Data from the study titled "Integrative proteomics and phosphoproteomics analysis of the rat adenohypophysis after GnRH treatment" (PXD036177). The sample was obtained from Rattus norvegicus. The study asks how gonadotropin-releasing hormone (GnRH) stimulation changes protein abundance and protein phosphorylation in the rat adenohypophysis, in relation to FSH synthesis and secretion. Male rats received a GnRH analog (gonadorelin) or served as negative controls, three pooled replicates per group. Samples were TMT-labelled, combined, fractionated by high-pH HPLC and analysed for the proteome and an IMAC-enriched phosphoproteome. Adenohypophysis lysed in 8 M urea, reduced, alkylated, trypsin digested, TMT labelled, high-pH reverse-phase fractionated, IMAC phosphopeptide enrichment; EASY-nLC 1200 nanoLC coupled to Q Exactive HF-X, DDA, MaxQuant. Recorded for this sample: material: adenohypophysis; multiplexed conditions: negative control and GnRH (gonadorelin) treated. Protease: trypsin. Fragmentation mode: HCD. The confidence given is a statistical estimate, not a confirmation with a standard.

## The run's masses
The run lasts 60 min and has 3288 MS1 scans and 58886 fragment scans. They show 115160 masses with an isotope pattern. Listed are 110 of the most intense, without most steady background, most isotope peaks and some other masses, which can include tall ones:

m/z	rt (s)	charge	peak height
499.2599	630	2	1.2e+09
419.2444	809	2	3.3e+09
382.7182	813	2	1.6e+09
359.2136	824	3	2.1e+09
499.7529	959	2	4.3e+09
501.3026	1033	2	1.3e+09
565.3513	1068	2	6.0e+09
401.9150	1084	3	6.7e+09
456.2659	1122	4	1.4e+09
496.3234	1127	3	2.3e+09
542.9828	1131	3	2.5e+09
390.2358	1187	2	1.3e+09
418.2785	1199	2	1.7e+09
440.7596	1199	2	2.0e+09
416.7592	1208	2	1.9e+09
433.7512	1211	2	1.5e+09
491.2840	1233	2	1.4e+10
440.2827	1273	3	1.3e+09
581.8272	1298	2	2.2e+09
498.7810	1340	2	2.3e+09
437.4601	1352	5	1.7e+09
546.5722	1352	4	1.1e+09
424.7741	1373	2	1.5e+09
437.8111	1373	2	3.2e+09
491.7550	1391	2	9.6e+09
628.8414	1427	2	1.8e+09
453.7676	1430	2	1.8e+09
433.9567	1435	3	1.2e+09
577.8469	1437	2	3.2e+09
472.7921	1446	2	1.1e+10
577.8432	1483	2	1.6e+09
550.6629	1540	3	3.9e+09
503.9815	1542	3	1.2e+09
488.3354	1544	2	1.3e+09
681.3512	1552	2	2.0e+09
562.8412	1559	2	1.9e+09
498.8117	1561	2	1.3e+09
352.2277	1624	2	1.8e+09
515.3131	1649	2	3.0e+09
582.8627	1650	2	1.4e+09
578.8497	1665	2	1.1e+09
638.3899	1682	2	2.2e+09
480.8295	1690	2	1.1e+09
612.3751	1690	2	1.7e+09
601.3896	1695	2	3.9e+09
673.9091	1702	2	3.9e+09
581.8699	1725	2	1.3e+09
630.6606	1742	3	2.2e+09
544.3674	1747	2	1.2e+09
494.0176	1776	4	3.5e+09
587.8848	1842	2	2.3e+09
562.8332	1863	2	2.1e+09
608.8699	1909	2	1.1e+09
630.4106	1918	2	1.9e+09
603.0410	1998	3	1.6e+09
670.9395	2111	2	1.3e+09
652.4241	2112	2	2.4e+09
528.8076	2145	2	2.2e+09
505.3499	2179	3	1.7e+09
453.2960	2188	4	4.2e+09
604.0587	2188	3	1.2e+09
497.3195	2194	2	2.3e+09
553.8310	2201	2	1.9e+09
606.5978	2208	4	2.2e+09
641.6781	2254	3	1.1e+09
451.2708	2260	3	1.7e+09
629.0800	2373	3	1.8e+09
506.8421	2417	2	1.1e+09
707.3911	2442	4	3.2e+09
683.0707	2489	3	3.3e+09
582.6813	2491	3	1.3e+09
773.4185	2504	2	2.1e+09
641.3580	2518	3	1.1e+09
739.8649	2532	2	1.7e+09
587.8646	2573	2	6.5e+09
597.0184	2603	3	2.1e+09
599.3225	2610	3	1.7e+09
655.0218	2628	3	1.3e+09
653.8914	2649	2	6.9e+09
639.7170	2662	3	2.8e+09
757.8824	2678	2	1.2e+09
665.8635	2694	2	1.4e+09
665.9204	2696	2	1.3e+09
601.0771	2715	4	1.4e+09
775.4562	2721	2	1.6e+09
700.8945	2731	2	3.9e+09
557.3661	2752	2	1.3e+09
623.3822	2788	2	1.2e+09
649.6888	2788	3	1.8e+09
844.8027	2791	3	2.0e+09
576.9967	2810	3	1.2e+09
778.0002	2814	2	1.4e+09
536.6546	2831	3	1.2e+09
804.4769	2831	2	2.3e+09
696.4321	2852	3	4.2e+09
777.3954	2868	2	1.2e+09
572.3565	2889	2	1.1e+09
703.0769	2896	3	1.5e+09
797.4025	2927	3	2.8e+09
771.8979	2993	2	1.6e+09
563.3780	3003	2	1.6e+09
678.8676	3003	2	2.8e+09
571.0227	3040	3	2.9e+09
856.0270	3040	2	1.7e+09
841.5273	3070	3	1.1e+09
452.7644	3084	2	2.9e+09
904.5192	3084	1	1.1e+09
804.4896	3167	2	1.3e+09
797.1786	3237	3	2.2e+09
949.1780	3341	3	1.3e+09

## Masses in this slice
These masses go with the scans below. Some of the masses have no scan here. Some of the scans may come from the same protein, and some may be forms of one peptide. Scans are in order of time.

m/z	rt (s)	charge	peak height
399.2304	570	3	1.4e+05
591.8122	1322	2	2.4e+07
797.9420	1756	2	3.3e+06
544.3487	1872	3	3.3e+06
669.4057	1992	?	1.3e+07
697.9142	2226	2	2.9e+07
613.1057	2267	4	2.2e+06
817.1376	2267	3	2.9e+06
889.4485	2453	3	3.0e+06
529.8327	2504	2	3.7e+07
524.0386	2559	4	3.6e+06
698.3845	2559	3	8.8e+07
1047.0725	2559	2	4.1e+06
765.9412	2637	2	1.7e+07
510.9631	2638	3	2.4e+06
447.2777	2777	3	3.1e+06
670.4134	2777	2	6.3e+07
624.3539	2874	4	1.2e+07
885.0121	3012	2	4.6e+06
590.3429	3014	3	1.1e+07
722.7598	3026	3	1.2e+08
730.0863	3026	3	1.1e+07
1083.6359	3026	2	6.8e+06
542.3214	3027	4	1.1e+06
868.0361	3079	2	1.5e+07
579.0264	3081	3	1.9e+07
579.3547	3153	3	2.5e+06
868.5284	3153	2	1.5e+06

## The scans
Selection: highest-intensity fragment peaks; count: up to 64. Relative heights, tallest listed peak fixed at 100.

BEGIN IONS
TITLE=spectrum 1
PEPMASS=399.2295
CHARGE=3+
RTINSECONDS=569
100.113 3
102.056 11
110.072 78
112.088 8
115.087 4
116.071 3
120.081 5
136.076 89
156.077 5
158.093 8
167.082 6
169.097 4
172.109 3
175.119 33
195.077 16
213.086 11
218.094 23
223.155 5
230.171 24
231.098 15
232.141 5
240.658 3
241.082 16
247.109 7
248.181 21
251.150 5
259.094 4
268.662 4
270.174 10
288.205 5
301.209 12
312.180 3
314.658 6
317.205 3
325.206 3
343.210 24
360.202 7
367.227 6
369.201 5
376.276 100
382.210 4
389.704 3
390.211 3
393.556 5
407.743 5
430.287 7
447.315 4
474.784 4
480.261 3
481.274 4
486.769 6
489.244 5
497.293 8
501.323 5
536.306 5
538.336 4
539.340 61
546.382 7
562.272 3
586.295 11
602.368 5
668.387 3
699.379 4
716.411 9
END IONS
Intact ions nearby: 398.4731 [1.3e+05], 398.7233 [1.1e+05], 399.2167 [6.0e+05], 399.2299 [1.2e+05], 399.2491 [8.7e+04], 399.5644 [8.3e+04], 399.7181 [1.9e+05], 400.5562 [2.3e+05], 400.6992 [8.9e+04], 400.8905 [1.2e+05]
Interpretation: [TMT6plex]-SLATNHPAR - 0.95
Source protein: Rho GTPase activating protein 31 (Arhgap31, D4A987)
Fragment assignments:
  110.07 imm H
  112.09 imm R-NH3
  158.09 y1-NH3
  172.11 y3++
  175.12 y1
  230.17 whole tag
  317.21 b1
  343.21 y3
  393.56 precursor-NH3+++
  430.29 b2
  480.26 y4
  501.32 b3
  602.37 b4
  699.38 b5-NH3
  716.41 b5

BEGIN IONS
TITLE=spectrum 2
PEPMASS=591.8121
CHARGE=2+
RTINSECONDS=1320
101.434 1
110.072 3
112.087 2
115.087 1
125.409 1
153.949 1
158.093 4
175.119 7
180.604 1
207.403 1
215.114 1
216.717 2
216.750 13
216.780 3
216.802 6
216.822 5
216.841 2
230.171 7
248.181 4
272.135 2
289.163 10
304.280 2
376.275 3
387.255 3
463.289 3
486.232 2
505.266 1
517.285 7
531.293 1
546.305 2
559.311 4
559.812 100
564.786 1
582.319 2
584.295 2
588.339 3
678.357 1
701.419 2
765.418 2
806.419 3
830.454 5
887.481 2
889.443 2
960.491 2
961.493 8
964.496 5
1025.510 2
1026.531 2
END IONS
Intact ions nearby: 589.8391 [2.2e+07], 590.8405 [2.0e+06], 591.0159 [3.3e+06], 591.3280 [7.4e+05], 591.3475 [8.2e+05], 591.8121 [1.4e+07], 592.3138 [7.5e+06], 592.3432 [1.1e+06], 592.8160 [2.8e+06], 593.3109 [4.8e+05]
Interpretation: [TMT6plex]-M[Oxidation]QFIEGGR - 0.90
Source protein: SEC24 homolog D, COPII coat complex component (ENSRNOG00000070921, A0A8I6AII2)
Fragment assignments:
  112.09 imm R-NH3
  158.09 y1-NH3
  175.12 y1
  215.11 y2-NH3
  230.17 whole tag
  272.14 y3-NH3
  289.16 y3
  505.27 b2
  531.29 y5
  559.81 precursor-CH4SO++
  588.34 b3-CH4SO
  678.36 y6
  701.42 b4-CH4SO
  765.42 b4
  806.42 y7
  887.48 b6-CH4SO

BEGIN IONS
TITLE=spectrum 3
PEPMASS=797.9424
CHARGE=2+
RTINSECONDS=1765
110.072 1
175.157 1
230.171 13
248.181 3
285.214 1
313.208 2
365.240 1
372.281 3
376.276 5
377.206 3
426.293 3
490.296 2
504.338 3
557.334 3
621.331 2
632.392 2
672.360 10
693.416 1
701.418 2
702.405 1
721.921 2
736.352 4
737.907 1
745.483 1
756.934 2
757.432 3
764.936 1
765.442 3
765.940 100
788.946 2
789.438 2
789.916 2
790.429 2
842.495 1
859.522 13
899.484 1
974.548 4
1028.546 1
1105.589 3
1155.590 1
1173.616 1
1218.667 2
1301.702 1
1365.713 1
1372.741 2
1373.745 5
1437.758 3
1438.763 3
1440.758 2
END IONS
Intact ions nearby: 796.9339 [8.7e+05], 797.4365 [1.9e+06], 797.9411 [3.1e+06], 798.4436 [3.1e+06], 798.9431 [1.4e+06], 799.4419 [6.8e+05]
Interpretation: [TMT6plex]-M[Oxidation]IMN[Deamidated]NIQQK[TMT6plex] - 0.99
Source protein: SEC24 homolog D, COPII coat complex component (ENSRNOG00000070921, A0A8I6AII2)
Fragment assignments:
  230.17 whole tag
  376.28 y1
  377.21 b1
  426.29 b2-CH4SO
  490.30 b2
  504.34 y2
  557.33 b3-CH4SO
  621.33 b3
  632.39 y3
  672.36 b4-CH4SO
  736.35 b4
  745.48 y4
  765.94 precursor-CH4SO++
  788.95 precursor-H2O++
  789.44 precursor-NH3++
  842.50 y5-NH3
  859.52 y5
  899.48 b6-CH4SO
  974.55 y6
  1105.59 y7
  1218.67 y8

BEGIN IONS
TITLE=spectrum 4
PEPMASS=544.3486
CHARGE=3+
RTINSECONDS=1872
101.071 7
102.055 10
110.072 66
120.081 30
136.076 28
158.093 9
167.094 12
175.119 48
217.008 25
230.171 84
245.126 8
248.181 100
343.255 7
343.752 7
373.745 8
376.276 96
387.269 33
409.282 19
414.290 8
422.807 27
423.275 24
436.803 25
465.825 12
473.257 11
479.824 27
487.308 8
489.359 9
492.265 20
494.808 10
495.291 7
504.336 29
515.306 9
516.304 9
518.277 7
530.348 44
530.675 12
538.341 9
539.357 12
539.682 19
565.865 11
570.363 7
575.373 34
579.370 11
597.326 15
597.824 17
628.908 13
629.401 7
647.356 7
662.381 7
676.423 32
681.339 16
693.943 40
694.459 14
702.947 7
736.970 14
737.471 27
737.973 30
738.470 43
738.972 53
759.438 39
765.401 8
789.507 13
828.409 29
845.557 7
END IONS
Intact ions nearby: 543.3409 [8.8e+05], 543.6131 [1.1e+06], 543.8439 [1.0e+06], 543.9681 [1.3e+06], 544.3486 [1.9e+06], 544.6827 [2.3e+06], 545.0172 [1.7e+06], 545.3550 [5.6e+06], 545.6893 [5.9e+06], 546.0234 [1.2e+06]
Interpretation: [TMT6plex]-K[TMT6plex]VSVPSTVISR - 0.99
Source protein: Ankyrin repeat domain-containing protein 17 (Ankrd17, A0A8I6AAR9)
Fragment assignments:
  158.09 y1-NH3
  175.12 y1
  230.17 whole tag
  245.13 y2-NH3
  343.75 b2++
  387.27 b3++
  436.80 b4++
  538.34 precursor-H2O+++
  570.36 b7-H2O++
  579.37 b7++
  628.91 b8++
  662.38 y6
  759.44 y7

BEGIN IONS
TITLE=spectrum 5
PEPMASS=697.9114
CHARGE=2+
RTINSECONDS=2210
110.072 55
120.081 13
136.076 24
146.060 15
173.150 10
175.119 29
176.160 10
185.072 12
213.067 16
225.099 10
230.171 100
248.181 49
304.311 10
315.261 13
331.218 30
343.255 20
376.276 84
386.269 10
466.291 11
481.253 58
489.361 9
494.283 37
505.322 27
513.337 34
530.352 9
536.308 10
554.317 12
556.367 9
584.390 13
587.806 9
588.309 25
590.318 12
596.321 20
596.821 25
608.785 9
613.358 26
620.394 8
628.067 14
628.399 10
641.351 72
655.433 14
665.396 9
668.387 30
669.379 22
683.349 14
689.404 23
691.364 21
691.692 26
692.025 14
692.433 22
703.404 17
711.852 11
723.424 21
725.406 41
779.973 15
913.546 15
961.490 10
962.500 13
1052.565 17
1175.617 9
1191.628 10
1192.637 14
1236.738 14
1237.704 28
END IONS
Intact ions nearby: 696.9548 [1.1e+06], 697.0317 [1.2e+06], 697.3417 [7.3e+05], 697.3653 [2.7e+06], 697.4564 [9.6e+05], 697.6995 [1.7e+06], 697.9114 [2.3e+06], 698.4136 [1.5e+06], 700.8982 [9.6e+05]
Interpretation: [TMT6plex]-LC[Carbamidomethyl]SIPIHGIR - 0.99
Source protein: Inositol monophosphatase 1 (Impa1, P97697)
Fragment assignments:
  110.07 imm H
  175.12 y1
  230.17 whole tag
  315.26 a1
  343.26 b1
  554.32 b8++
  590.32 b3
  689.40 precursor-NH3++
  692.43 y6
  703.40 b4
  913.55 b6
  1052.57 y9

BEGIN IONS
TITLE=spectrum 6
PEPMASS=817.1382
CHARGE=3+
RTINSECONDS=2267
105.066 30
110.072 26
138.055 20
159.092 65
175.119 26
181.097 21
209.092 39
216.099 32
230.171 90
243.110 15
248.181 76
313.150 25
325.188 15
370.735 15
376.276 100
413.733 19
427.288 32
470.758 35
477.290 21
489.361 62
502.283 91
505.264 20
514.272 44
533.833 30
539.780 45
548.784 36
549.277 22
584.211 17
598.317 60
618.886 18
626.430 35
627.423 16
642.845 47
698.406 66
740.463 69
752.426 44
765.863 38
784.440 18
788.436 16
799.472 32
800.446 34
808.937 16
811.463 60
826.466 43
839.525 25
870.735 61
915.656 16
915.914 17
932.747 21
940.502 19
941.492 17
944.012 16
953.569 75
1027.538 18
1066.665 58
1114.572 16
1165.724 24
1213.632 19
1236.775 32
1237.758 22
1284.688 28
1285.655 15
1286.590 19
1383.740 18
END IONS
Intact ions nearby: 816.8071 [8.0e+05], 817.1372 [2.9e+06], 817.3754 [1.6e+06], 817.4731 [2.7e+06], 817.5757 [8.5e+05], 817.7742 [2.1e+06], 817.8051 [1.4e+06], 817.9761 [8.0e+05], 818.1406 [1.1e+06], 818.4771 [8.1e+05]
Interpretation: [TMT6plex]-NSAPVQNSSVAVLNVNHIK[TMT6plex] - 0.99
Source protein: Ankyrin repeat domain-containing protein 17 (Ankrd17, A0A8I6AAR9)
Fragment assignments:
  110.07 imm H
  230.17 whole tag
  243.11 QN internal
  325.19 PVQ internal
  370.74 y4++
  376.28 y1
  477.29 y6++
  489.36 y2
  502.28 b3
  533.83 y7++
  618.89 y9++
  626.43 y3
  698.41 b5
  740.46 y4
  811.46 precursor-NH3+++
  826.47 b6
  839.53 y5
  940.50 b7
  953.57 y6
  1027.54 b8
  1066.67 y7
  1114.57 b9
  1165.72 y8
  1213.63 b10
  1236.78 y9
  1284.69 b11
  1383.74 b12

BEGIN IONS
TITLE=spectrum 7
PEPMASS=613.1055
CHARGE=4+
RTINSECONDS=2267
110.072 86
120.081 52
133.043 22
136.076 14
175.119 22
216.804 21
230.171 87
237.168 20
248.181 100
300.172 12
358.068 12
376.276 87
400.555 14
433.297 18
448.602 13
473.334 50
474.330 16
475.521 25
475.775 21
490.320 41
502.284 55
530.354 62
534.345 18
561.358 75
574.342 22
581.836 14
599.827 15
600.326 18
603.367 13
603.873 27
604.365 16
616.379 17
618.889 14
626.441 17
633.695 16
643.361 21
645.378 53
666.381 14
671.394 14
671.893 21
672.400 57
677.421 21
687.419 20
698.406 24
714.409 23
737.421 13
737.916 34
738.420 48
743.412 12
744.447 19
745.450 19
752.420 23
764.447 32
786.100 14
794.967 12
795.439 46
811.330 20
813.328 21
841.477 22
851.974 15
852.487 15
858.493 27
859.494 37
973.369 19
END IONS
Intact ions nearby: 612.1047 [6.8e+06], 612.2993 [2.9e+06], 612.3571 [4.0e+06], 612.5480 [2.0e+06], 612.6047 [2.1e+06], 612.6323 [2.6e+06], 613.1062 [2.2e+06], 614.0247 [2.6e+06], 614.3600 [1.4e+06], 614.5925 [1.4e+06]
The same neutral mass as scan 6, at another charge and at about the same time. Shared peaks include that scan's b3, b5, y1 and y9++.
Interpretation: [TMT6plex]-NSAPVQNSSVAVLNVNHIK[TMT6plex] - 0.60
Source protein: Ankyrin repeat domain-containing protein 17 (Ankrd17, A0A8I6AAR9), if the peptide is right
Fragment assignments:
  110.07 imm H
  230.17 whole tag
  376.28 y1
  502.28 b3
  618.89 y9++
  698.41 b5

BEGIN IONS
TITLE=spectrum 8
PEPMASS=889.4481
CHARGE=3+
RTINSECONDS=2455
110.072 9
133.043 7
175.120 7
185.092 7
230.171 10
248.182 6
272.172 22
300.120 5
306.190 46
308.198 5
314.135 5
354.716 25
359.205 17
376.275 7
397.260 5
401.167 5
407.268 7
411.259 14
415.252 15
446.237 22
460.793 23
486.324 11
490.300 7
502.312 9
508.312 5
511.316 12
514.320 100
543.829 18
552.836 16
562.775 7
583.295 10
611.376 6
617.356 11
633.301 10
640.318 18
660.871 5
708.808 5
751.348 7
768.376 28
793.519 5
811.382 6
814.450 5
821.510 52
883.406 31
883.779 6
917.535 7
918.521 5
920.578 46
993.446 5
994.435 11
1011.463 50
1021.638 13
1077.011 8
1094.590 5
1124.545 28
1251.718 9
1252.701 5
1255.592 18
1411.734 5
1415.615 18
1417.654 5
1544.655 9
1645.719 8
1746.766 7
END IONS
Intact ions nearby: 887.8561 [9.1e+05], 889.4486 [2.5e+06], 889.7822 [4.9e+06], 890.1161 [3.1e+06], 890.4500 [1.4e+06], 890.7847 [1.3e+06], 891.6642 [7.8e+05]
Interpretation: [TMT6plex]-GQVPPLVTTEC[Carbamidomethyl]MIQDQGHSSPR - 0.99
Source protein: SEC24 homolog D, COPII coat complex component (ENSRNOG00000070921, A0A8I6AII2)
Fragment assignments:
  110.07 imm H
  133.04 imm C(cam)
  175.12 y1
  185.09 SP internal
  230.17 whole tag
  272.17 y2
  308.20 PPL internal
  359.21 y3
  407.27 VPPL internal
  411.26 PLVT internal
  415.25 b2
  446.24 y4
  486.32 a3
  508.31 PPLVT internal
  514.32 b3
  562.78 y10++
  583.30 y5
  611.38 b4
  640.32 y6
  751.35 y7-NH3
  768.38 y7
  793.52 a6
  821.51 b6
  883.41 y8
  883.78 precursor-NH3+++
  920.58 b7
  993.45 y9-H2O
  994.44 y9-NH3
  1011.46 y9
  1021.64 b8
  1077.01 y19++
  1124.55 y10
  1251.72 b10
  1255.59 y11
  1411.73 b11
  1415.62 y12
  1544.66 y13
  1645.72 y14
  1746.77 y15

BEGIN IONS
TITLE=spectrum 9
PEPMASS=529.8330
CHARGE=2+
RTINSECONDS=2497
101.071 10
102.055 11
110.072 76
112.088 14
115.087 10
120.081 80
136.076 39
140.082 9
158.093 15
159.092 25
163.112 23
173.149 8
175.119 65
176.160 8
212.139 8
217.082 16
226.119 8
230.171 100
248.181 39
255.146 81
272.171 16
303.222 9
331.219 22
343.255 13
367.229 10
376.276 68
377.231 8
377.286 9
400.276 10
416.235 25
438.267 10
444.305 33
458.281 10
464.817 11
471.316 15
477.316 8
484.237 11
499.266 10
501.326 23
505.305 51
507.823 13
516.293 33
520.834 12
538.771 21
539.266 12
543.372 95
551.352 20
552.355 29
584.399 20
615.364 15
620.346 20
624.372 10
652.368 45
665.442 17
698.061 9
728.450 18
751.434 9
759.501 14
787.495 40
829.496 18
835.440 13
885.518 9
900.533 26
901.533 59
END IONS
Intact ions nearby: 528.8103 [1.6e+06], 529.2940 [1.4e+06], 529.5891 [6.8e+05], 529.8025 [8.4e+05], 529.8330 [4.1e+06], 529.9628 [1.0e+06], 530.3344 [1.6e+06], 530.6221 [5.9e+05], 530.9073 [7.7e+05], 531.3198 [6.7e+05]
Interpretation: [TMT6plex]-TLVPFPR - 0.95
Source protein: Decreased expression in renal and prostate cancer protein (Derpc, B2RYL1)
Fragment assignments:
  112.09 imm R-NH3
  120.08 imm F
  158.09 y1-NH3
  175.12 y1
  230.17 whole tag
  255.15 y2-NH3
  272.17 y2
  303.22 a1
  331.22 b1
  444.31 b2
  499.27 y4-NH3
  516.29 y4
  520.83 precursor-H2O++
  543.37 b3
  615.36 y5
  728.45 y6
  759.50 a5
  787.50 b5

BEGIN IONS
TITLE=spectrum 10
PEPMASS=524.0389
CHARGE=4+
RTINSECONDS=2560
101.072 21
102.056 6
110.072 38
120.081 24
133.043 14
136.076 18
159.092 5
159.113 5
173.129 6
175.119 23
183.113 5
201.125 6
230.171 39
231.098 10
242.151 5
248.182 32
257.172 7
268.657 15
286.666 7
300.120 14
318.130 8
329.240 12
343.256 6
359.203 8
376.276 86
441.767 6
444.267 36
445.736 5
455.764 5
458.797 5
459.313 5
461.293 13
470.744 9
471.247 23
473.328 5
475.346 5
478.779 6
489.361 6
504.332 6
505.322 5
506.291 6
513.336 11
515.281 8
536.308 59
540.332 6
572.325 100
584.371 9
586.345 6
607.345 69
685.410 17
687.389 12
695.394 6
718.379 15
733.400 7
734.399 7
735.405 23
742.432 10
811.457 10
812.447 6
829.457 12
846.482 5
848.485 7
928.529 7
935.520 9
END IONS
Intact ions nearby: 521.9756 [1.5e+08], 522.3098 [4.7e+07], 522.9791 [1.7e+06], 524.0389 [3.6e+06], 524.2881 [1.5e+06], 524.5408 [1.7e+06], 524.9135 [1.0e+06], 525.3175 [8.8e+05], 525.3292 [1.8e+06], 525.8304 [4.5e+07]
Interpretation: [TMT6plex]-VN[Deamidated]QIGSVTESLQAC[Carbamidomethyl]K[TMT6plex] - 0.95; else [TMT6plex]-VN[Deamidated]QIGSVTESIQAC[Carbamidomethyl]K[TMT6plex] - 0.05
Leucine and isoleucine cannot be told apart here.
Source protein: Alpha-enolase (Eno1, P04764) (or a close relative)
Fragment assignments (first sequence):
  101.07 imm Q
  102.06 imm E
  133.04 imm C(cam)
  173.13 VT-CO internal
  183.11 VT-H2O internal
  201.13 VT internal
  230.17 whole tag
  231.10 TE internal
  242.15 QI internal
  268.66 y2++
  300.12 TES-H2O internal
  318.13 TES internal
  329.24 b1
  376.28 y1
  444.27 b2
  536.31 y2
  572.33 b3
  607.35 y3
  685.41 b4
  718.38 y4-NH3
  735.41 y4
  742.43 b5
  811.46 b6-H2O
  829.46 b6
  848.49 y5
  928.53 b7
  935.52 y6

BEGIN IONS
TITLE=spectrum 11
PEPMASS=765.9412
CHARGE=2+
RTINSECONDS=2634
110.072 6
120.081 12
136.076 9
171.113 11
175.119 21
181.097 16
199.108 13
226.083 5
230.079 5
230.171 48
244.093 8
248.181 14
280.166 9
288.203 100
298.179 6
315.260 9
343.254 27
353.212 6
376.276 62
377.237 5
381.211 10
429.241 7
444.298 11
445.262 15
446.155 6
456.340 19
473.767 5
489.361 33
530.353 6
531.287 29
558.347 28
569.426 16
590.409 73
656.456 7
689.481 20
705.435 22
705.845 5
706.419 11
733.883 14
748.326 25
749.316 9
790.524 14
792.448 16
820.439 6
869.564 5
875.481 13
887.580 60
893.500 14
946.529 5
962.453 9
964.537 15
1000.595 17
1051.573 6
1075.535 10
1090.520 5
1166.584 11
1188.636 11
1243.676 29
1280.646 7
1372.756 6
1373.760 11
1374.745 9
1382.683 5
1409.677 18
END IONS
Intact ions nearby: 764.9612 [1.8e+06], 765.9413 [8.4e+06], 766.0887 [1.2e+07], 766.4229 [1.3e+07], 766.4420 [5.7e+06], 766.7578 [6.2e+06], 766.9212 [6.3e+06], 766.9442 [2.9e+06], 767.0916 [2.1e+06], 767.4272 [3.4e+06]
Interpretation: [TMT6plex]-LLLSGTADGADLR - 0.99
Source protein: Ankyrin repeat domain-containing protein 17 (Ankrd17, A0A8I6AAR9)
Fragment assignments:
  175.12 y1
  230.17 whole tag
  244.09 ADG internal
  288.20 y2
  315.26 a1
  343.25 b1
  456.34 b2
  531.29 y5
  569.43 b3
  656.46 b4
  962.45 y10
  1000.60 b8
  1075.54 y11
  1188.64 y12
  1243.68 b11

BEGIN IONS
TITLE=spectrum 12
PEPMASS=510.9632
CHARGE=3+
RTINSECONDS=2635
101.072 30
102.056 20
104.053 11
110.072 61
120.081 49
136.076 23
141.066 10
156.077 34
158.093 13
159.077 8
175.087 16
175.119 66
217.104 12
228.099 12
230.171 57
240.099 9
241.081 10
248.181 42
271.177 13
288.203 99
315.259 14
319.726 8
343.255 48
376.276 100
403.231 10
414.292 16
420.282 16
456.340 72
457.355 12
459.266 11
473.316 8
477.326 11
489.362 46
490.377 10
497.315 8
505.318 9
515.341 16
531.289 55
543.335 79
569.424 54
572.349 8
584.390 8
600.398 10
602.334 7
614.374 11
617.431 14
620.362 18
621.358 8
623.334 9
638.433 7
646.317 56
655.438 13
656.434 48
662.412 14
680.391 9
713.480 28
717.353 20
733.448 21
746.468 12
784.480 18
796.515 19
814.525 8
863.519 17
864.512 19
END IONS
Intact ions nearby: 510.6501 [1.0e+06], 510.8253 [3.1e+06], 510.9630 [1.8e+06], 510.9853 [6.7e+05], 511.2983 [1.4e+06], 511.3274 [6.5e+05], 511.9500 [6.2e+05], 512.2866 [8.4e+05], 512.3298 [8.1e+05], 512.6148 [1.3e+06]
Same neutral mass as scan 11, in a different charge state and at about the same time. Shared peaks include that scan's b1, b2, b3, y1, y2 and y5.
Interpretation: [TMT6plex]-LLLSGTADGADLR - 0.99
Source protein: Ankyrin repeat domain-containing protein 17 (Ankrd17, A0A8I6AAR9)
Fragment assignments:
  158.09 y1-NH3
  175.12 y1
  230.17 whole tag
  271.18 y2-NH3
  288.20 y2
  315.26 a1
  343.26 b1
  403.23 y3
  456.34 b2
  531.29 y5
  569.42 b3
  646.32 y6
  713.48 b5
  717.35 y7
  796.52 b6-H2O
  814.53 b6

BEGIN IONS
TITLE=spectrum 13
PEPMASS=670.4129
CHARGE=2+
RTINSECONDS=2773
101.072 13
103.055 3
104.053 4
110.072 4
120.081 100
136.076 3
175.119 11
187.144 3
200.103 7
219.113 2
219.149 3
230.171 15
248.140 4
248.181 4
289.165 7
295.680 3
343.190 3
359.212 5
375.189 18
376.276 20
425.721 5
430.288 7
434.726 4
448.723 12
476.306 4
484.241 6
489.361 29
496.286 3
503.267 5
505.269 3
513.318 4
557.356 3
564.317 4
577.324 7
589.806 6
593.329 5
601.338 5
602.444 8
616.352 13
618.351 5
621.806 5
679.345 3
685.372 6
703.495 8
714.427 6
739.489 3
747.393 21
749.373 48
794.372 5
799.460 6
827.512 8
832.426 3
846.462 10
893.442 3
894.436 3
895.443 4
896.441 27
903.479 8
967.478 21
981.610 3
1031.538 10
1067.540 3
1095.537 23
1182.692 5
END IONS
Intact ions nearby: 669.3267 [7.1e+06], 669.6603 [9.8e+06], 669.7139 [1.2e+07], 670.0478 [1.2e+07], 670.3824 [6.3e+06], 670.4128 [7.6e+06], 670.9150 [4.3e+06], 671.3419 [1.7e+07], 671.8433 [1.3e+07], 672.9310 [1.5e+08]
Interpretation: [TMT6plex]-ELEIIPLQR - 0.90
Source protein: Inositol monophosphatase 1 (Impa1, P97697)
Fragment assignments:
  101.07 imm Q
  175.12 y1
  230.17 whole tag
  359.21 b1
  496.29 y4-NH3
  513.32 y4
  601.34 b3
  714.43 b4
  739.49 y6
  827.51 b5
  981.61 y8
Another precursor seems to contribute: [TMT6plex]-DASLMVTNDGATILK[TMT6plex], 3+, precursor 669.71. Ions: y1 376.28, y2 489.36, b3 503.27, y3 602.44, b4 616.35, y4 703.50, b5 747.39, b6 846.46

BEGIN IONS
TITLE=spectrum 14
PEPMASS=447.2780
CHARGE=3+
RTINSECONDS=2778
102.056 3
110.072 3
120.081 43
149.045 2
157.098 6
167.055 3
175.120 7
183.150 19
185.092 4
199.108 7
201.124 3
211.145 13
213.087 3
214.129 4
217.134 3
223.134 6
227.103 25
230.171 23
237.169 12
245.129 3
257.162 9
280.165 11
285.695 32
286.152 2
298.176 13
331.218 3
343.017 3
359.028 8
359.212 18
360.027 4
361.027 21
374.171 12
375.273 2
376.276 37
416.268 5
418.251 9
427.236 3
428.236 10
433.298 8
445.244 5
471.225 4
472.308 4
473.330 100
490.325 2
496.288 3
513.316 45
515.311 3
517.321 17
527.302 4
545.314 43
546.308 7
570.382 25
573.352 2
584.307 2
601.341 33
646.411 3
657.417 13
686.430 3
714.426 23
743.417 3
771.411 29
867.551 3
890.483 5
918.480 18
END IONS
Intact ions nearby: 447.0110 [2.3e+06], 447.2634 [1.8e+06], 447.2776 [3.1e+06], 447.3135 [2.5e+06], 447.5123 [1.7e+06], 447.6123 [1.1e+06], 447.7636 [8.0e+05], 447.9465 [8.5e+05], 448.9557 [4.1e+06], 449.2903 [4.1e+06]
The same neutral mass as scan 13, in a different charge state and at about the same time. Recurring here: scan 13's b1, b3, b4, y1 and y4.
Interpretation: [TMT6plex]-ELEIIPLQR - 0.99
Source protein: Inositol monophosphatase 1 (Impa1, P97697)
Fragment assignments:
  102.06 imm E
  175.12 y1
  230.17 whole tag
  257.16 y4++
  286.15 y2-NH3
  331.22 a1
  359.21 b1
  416.27 y3
  496.29 y4-NH3
  513.32 y4
  573.35 a3
  601.34 b3
  686.43 a4
  714.43 b4
Another precursor seems to contribute: [TMT6plex]-ESVPEFPLSPPK[TMT6plex], 4+, precursor 447.01. Ions: y1 376.28, y2 473.33, b3 545.31, y3 570.38, y4 657.42, b5 771.41, y6 867.55, b6 918.48

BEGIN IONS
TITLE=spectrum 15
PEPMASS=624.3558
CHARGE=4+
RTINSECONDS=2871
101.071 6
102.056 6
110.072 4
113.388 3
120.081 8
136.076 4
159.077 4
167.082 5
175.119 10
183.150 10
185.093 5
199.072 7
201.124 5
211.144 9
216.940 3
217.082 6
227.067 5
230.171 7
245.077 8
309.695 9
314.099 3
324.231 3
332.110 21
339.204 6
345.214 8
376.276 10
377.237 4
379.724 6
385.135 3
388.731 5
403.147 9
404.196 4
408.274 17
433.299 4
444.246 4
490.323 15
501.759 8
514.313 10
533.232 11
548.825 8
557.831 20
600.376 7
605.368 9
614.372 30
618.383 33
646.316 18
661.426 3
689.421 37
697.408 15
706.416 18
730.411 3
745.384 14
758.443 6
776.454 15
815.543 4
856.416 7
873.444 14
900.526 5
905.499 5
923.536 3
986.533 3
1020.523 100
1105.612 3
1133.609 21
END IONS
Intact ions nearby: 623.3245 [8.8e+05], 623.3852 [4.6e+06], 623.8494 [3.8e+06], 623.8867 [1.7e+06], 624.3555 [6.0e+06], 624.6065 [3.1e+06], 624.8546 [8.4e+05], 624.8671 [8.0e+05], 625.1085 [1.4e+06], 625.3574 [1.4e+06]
Interpretation: [TMT6plex]-K[TMT6plex]LDPDSIPSPIQVIENDR - 0.99
Source protein: SEC24 homolog D, COPII coat complex component (ENSRNOG00000070921, A0A8I6AII2)
Fragment assignments:
  101.07 imm Q
  102.06 imm E
  175.12 y1
  230.17 whole tag
  339.20 PIQ internal
  408.27 b3++
  514.31 b5++
  533.23 y4
  548.83 b6-H2O++
  557.83 b6++
  605.37 b7-H2O++
  614.37 b7++
  646.32 y5
  697.41 b9-H2O++
  706.42 b9++
  745.38 y6
  815.54 b3
  856.42 y7-NH3
  873.44 y7
  986.53 y8

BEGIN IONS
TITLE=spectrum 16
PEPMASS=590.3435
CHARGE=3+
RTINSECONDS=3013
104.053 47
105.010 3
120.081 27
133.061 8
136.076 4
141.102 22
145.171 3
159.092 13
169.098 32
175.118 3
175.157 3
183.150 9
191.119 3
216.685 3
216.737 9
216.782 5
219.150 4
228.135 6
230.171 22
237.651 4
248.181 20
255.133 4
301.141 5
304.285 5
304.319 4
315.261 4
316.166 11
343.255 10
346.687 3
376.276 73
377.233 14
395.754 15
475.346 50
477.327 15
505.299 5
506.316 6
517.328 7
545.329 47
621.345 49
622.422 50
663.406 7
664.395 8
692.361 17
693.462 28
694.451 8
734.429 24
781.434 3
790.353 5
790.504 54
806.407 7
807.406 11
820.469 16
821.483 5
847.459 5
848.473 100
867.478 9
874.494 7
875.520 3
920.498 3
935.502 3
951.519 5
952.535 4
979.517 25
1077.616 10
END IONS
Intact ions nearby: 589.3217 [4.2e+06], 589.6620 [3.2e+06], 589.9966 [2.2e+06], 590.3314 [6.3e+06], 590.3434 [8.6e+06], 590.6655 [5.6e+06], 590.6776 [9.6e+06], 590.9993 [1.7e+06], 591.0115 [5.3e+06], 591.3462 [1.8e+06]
Interpretation: [TMT6plex]-LYDLNMPAFVK[TMT6plex] - 0.99
Source protein: Cytoplasmic protein (Nck1, A0A9K3Y859)
Fragment assignments:
  104.05 imm M
  120.08 imm F
  136.08 imm Y
  141.10 PA-CO internal
  169.10 PA internal
  228.14 LN internal
  230.17 whole tag
  315.26 a1
  316.17 PAF internal
  343.26 b1
  376.28 y1
  395.75 y5++
  475.35 y2
  506.32 b2
  621.35 b3
  622.42 y3
  693.46 y4
  734.43 b4
  790.50 y5
  848.47 b5
  951.52 a6
  979.52 b6

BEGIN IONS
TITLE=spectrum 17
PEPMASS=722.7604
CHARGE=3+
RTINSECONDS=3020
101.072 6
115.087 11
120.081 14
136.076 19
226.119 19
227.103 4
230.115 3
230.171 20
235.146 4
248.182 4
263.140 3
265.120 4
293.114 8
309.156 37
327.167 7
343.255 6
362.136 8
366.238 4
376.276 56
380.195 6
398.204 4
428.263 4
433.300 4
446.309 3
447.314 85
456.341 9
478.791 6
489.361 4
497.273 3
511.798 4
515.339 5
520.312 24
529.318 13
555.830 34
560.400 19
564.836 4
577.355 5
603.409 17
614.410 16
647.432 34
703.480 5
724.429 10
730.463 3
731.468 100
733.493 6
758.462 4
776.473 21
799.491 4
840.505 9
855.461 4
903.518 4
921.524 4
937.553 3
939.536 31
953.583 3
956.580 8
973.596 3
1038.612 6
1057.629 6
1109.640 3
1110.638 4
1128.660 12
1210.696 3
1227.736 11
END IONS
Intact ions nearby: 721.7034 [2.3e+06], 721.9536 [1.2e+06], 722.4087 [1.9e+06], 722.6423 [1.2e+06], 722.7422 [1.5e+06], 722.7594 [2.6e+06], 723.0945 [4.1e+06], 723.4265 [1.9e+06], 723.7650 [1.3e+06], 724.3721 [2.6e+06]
Interpretation: [TMT6plex]-ILFQPQTAVYESLAK[TMT6plex] - 0.99
Source protein: SEC24 homolog D, COPII coat complex component (ENSRNOG00000070921, A0A8I6AII2)
Fragment assignments:
  101.07 imm Q
  120.08 imm F
  136.08 imm Y
  226.12 QP internal
  230.12 QT internal
  230.17 whole tag
  235.15 VY-CO internal
  263.14 VY internal
  265.12 YE-CO internal
  293.11 YE internal
  309.16 PQT-H2O internal
  327.17 PQT internal
  343.26 b1
  376.28 y1
  398.20 PQTA internal
  447.31 y2
  456.34 b2
  497.27 PQTAV internal
  560.40 y3
  603.41 b3
  647.43 y4
  731.47 b4
  758.46 y5-H2O
  776.47 y5
  921.52 y6-H2O
  939.54 y6
  956.58 b6
  1038.61 y7
  1057.63 b7
  1109.64 y8
  1110.64 y8 iso1
  1128.66 b8
  1210.70 y9
  1227.74 b9

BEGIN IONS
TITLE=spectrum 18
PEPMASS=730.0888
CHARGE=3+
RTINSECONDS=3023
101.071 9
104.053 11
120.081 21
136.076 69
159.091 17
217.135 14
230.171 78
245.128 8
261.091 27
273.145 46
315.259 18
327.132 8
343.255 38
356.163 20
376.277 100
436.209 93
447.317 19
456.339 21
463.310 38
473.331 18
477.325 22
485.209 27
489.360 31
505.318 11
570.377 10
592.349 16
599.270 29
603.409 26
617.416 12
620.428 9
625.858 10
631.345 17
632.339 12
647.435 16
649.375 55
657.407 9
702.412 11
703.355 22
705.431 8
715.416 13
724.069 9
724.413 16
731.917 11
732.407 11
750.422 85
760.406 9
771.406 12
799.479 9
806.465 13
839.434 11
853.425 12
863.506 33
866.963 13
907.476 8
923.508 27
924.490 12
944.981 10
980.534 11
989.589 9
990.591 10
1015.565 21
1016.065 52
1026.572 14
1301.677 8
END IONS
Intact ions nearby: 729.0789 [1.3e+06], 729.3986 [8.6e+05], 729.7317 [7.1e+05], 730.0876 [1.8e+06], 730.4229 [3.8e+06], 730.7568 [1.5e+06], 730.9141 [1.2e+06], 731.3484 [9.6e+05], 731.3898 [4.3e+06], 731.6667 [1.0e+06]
Interpretation: [TMT6plex]-ILFQPQTAVYESLAK[TMT6plex] with a sodium ion in place of a proton (+21.982 Da); the site is not settled - 0.25
Source protein: SEC24 homolog D, COPII coat complex component (ENSRNOG00000070921, A0A8I6AII2), if the peptide is right
Fragment assignments:
  101.07 imm Q
  120.08 imm F
  136.08 imm Y
  230.17 whole tag
  315.26 a1
  343.26 b1
  376.28 y1
  447.32 y2
  456.34 b2
  603.41 b3
  647.44 y4
  724.41 precursor-NH3+++
  866.96 y13++
  923.51 y14++

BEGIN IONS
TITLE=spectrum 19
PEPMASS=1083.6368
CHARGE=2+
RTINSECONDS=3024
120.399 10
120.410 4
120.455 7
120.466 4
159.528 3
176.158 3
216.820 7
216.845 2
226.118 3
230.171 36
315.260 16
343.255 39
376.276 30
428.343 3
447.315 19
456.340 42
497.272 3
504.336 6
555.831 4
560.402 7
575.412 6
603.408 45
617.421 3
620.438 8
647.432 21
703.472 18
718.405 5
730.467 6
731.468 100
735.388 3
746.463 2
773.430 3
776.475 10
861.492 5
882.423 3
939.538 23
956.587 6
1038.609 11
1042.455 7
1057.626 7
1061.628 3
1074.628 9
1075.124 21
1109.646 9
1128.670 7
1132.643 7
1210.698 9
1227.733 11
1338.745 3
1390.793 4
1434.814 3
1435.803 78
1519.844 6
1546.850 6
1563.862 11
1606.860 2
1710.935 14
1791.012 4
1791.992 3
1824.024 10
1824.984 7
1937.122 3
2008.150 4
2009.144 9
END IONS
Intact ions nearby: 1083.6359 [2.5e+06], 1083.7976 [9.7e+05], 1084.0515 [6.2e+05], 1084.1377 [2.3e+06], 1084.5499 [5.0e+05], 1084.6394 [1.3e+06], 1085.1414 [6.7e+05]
The same neutral mass as scan 17, in a different charge state and at about the same time. Recurring here: scan 17's y2, y3, y4, y5, y6, y7, y8 and y9.
Interpretation: [TMT6plex]-ILFQPQTAVYESLAK[TMT6plex] - 0.99
Source protein: SEC24 homolog D, COPII coat complex component (ENSRNOG00000070921, A0A8I6AII2)
Fragment assignments:
  226.12 QP internal
  230.17 whole tag
  315.26 a1
  343.26 b1
  376.28 y1
  428.34 a2
  447.32 y2
  456.34 b2
  497.27 PQTAV internal
  560.40 y3
  575.41 a3
  603.41 b3
  647.43 y4
  703.47 a4
  718.41 y11++
  731.47 b4
  773.43 y12-H2O++
  776.48 y5
  939.54 y6
  956.59 b6
  1038.61 y7
  1057.63 b7
  1074.63 precursor-H2O++
  1075.12 precursor-NH3++
  1109.65 y8
  1128.67 b8
  1210.70 y9
  1227.73 b9
  1338.75 y10
  1390.79 b10
  1435.80 y11
  1519.84 b11
  1546.85 y12-NH3
  1563.86 y12
  1606.86 b12
  1710.94 y13
  1791.01 b14
  1824.02 y14

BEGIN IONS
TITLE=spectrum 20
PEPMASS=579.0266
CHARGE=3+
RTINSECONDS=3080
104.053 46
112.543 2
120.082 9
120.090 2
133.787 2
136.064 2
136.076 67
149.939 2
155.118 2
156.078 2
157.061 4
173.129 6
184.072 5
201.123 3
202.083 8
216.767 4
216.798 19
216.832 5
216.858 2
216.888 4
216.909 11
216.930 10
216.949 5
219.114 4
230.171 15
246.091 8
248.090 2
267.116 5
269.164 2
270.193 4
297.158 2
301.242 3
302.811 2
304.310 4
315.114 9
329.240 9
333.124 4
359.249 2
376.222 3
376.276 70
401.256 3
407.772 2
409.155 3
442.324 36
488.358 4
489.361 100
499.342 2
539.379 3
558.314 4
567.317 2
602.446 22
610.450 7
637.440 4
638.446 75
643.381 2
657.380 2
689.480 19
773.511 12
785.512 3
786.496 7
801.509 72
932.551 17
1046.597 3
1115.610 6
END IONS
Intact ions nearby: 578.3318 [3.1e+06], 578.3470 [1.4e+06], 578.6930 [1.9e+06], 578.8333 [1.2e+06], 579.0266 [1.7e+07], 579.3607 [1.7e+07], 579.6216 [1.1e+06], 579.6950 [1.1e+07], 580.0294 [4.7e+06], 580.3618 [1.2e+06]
Interpretation: [TMT6plex]-VLPVYMNSLLK[TMT6plex] - 0.99
Source protein: SEC24 homolog D, COPII coat complex component (ENSRNOG00000070921, A0A8I6AII2)
Fragment assignments:
  104.05 imm M
  136.08 imm Y
  173.13 SL-CO internal
  184.07 NS-H2O internal
  201.12 SL internal
  202.08 NS internal
  230.17 whole tag
  246.09 MN internal
  301.24 a1
  315.11 MNS-H2O internal
  329.24 b1
  333.12 MNS internal
  359.25 y1-NH3
  376.28 y1
  409.16 YMN internal
  442.32 b2
  489.36 y2
  539.38 b3
  602.45 y3
  610.45 a4
  638.45 b4
  689.48 y4
  773.51 a5
  785.51 y5-H2O
  786.50 y5-NH3
  801.51 b5
  932.55 b6
  1046.60 b7
  1115.61 b8-H2O

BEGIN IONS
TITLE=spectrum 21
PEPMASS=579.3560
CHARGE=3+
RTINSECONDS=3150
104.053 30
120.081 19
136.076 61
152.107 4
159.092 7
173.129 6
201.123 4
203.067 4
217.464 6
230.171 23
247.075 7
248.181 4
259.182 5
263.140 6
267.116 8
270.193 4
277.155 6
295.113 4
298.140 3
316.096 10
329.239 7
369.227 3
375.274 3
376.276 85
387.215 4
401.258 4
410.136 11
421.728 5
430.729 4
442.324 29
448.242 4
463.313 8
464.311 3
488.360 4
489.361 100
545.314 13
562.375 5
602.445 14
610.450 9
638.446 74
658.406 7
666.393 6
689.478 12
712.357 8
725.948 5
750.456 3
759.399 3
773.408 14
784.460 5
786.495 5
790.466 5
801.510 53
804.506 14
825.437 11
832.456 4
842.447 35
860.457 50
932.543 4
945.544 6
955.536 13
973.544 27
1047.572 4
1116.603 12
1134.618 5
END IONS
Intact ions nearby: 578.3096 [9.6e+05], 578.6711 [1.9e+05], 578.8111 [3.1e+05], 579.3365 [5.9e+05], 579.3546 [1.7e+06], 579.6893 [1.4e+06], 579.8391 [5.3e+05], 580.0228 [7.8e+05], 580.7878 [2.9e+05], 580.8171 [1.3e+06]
Compared with scan 20, this peptide measures about 0.99 Da heavier. Recurring here: that scan's b2, b4, b5, b6, y1, y2, y3 and y4. Moved by the same mass: that scan's b7 to 1047.57.
Interpretation: [TMT6plex]-VLPVYMN[Deamidated]SLLK[TMT6plex] - 0.99
Source protein: SEC24 homolog D, COPII coat complex component (ENSRNOG00000070921, A0A8I6AII2)
Fragment assignments:
  104.05 imm M
  136.08 imm Y
  173.13 SL-CO internal
  201.12 SL internal
  203.07 N[Deamidated]S internal
  230.17 whole tag
  247.08 MN[Deamidated] internal
  263.14 VY internal
  267.12 YM-CO internal
  295.11 YM internal
  329.24 b1
  376.28 y1
  410.14 YMN[Deamidated] internal
  442.32 b2
  489.36 y2
  602.45 y3
  610.45 a4
  638.45 b4
  689.48 y4
  786.50 y5-H2O
  801.51 b5
  804.51 y5
  932.54 b6
  1047.57 b7
  1116.60 b8-H2O
  1134.62 b8

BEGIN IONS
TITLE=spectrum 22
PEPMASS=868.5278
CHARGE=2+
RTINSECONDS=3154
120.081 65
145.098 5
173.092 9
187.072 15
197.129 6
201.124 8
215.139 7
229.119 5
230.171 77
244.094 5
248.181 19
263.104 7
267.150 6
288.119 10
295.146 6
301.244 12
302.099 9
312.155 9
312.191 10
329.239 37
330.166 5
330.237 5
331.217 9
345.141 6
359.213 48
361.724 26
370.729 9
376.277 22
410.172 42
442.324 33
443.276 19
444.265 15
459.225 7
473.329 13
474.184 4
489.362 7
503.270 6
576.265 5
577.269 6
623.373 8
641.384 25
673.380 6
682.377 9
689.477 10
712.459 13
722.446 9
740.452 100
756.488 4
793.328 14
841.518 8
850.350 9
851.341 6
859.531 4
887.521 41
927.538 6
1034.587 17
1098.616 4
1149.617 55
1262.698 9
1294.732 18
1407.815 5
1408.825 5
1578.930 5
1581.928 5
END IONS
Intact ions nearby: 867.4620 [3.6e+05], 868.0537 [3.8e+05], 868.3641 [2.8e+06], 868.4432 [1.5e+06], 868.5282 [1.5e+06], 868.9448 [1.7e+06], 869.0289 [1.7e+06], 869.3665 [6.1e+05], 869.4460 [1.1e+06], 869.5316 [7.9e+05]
The same neutral mass as scan 21, at another charge and at about the same time. Shared peaks include that scan's b1, b2, y1, y2 and y4.
Interpretation: [TMT6plex]-VLPVYMN[Deamidated]SLLK[TMT6plex] - 0.90
Source protein: SEC24 homolog D, COPII coat complex component (ENSRNOG00000070921, A0A8I6AII2)
Fragment assignments:
  230.17 whole tag
  301.24 a1
  329.24 b1
  376.28 y1
  442.32 b2
  489.36 y2
  689.48 y4
  859.53 precursor-H2O++
  1098.62 y7
  1294.73 y9
  1407.82 y10
  1408.83 y10 iso1

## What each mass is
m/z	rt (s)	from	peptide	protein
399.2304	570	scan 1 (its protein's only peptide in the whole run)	[TMT6plex]-SLATNHPAR	Arhgap31 (rests on one peptide)
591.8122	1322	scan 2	[TMT6plex]-M[Oxidation]QFIEGGR	SEC24 homolog D, COPII coat complex component (A0A8I6AII2)
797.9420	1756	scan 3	[TMT6plex]-M[Oxidation]IMN[Deamidated]NIQQK[TMT6plex]	SEC24 homolog D, COPII coat complex component (A0A8I6AII2)
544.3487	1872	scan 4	[TMT6plex]-K[TMT6plex]VSVPSTVISR	Ankrd17
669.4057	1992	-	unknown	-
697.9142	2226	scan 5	[TMT6plex]-LC[Carbamidomethyl]SIPIHGIR	Impa1
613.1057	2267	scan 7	[TMT6plex]-NSAPVQNSSVAVLNVNHIK[TMT6plex] (uncertain)	Ankrd17, if the peptide is right
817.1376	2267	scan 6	[TMT6plex]-NSAPVQNSSVAVLNVNHIK[TMT6plex]	Ankrd17
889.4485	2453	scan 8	[TMT6plex]-GQVPPLVTTEC[Carbamidomethyl]MIQDQGHSSPR	SEC24 homolog D, COPII coat complex component (A0A8I6AII2)
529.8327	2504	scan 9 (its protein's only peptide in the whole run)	[TMT6plex]-TLVPFPR	Derpc (rests on one peptide)
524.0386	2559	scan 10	[TMT6plex]-VN[Deamidated]QIGSVTESLQAC[Carbamidomethyl]K[TMT6plex]	Eno1 (or a close relative)
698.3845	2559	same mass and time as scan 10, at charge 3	[TMT6plex]-VN[Deamidated]QIGSVTESLQAC[Carbamidomethyl]K[TMT6plex]	Eno1 (or a close relative)
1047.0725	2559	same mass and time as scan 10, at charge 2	[TMT6plex]-VN[Deamidated]QIGSVTESLQAC[Carbamidomethyl]K[TMT6plex]	Eno1 (or a close relative)
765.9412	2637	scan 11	[TMT6plex]-LLLSGTADGADLR	Ankrd17
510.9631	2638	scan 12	[TMT6plex]-LLLSGTADGADLR	Ankrd17
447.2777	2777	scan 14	[TMT6plex]-ELEIIPLQR	Impa1
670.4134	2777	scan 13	[TMT6plex]-ELEIIPLQR	Impa1
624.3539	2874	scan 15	[TMT6plex]-K[TMT6plex]LDPDSIPSPIQVIENDR	SEC24 homolog D, COPII coat complex component (A0A8I6AII2)
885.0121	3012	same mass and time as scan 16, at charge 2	[TMT6plex]-LYDLNMPAFVK[TMT6plex]	Nck1
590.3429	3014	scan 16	[TMT6plex]-LYDLNMPAFVK[TMT6plex]	Nck1
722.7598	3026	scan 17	[TMT6plex]-ILFQPQTAVYESLAK[TMT6plex]	SEC24 homolog D, COPII coat complex component (A0A8I6AII2)
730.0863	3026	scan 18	[TMT6plex]-ILFQPQTAVYESLAK[TMT6plex], carrying a sodium ion in place of a proton (+21.982 Da) at an undetermined site (only a guess)	SEC24 homolog D, COPII coat complex component (A0A8I6AII2), if the peptide is right
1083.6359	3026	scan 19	[TMT6plex]-ILFQPQTAVYESLAK[TMT6plex]	SEC24 homolog D, COPII coat complex component (A0A8I6AII2)
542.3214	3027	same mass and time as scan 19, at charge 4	[TMT6plex]-ILFQPQTAVYESLAK[TMT6plex]	SEC24 homolog D, COPII coat complex component (A0A8I6AII2)
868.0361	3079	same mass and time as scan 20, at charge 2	[TMT6plex]-VLPVYMNSLLK[TMT6plex]	SEC24 homolog D, COPII coat complex component (A0A8I6AII2)
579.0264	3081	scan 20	[TMT6plex]-VLPVYMNSLLK[TMT6plex]	SEC24 homolog D, COPII coat complex component (A0A8I6AII2)
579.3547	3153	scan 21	[TMT6plex]-VLPVYMN[Deamidated]SLLK[TMT6plex]	SEC24 homolog D, COPII coat complex component (A0A8I6AII2)
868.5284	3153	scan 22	[TMT6plex]-VLPVYMN[Deamidated]SLLK[TMT6plex]	SEC24 homolog D, COPII coat complex component (A0A8I6AII2)

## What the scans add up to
- Scans 2, 3, 8, 15, 17, 19, 20, 21 and 22: 6 peptides of SEC24 homolog D, COPII coat complex component (ENSRNOG00000070921, A0A8I6AII2). These scans cover residues 278-295, 309-330, 394-401, 629-643, 861-871 and 992-1000 of its 1052 residues. Scan 18 may belong here too.
- Scans 4, 6, 11 and 12: 3 peptides of Ankyrin repeat domain-containing protein 17 (Ankrd17, A0A8I6AAR9). These scans cover residues 138-150, 1739-1749 and 2200-2218 of its 2622 residues. Scan 7 may belong here too.
- Scans 5, 13 and 14: 2 peptides of Inositol monophosphatase 1 (Impa1, P97697). These scans cover residues 182-191 and 265-273 of its 277 residues.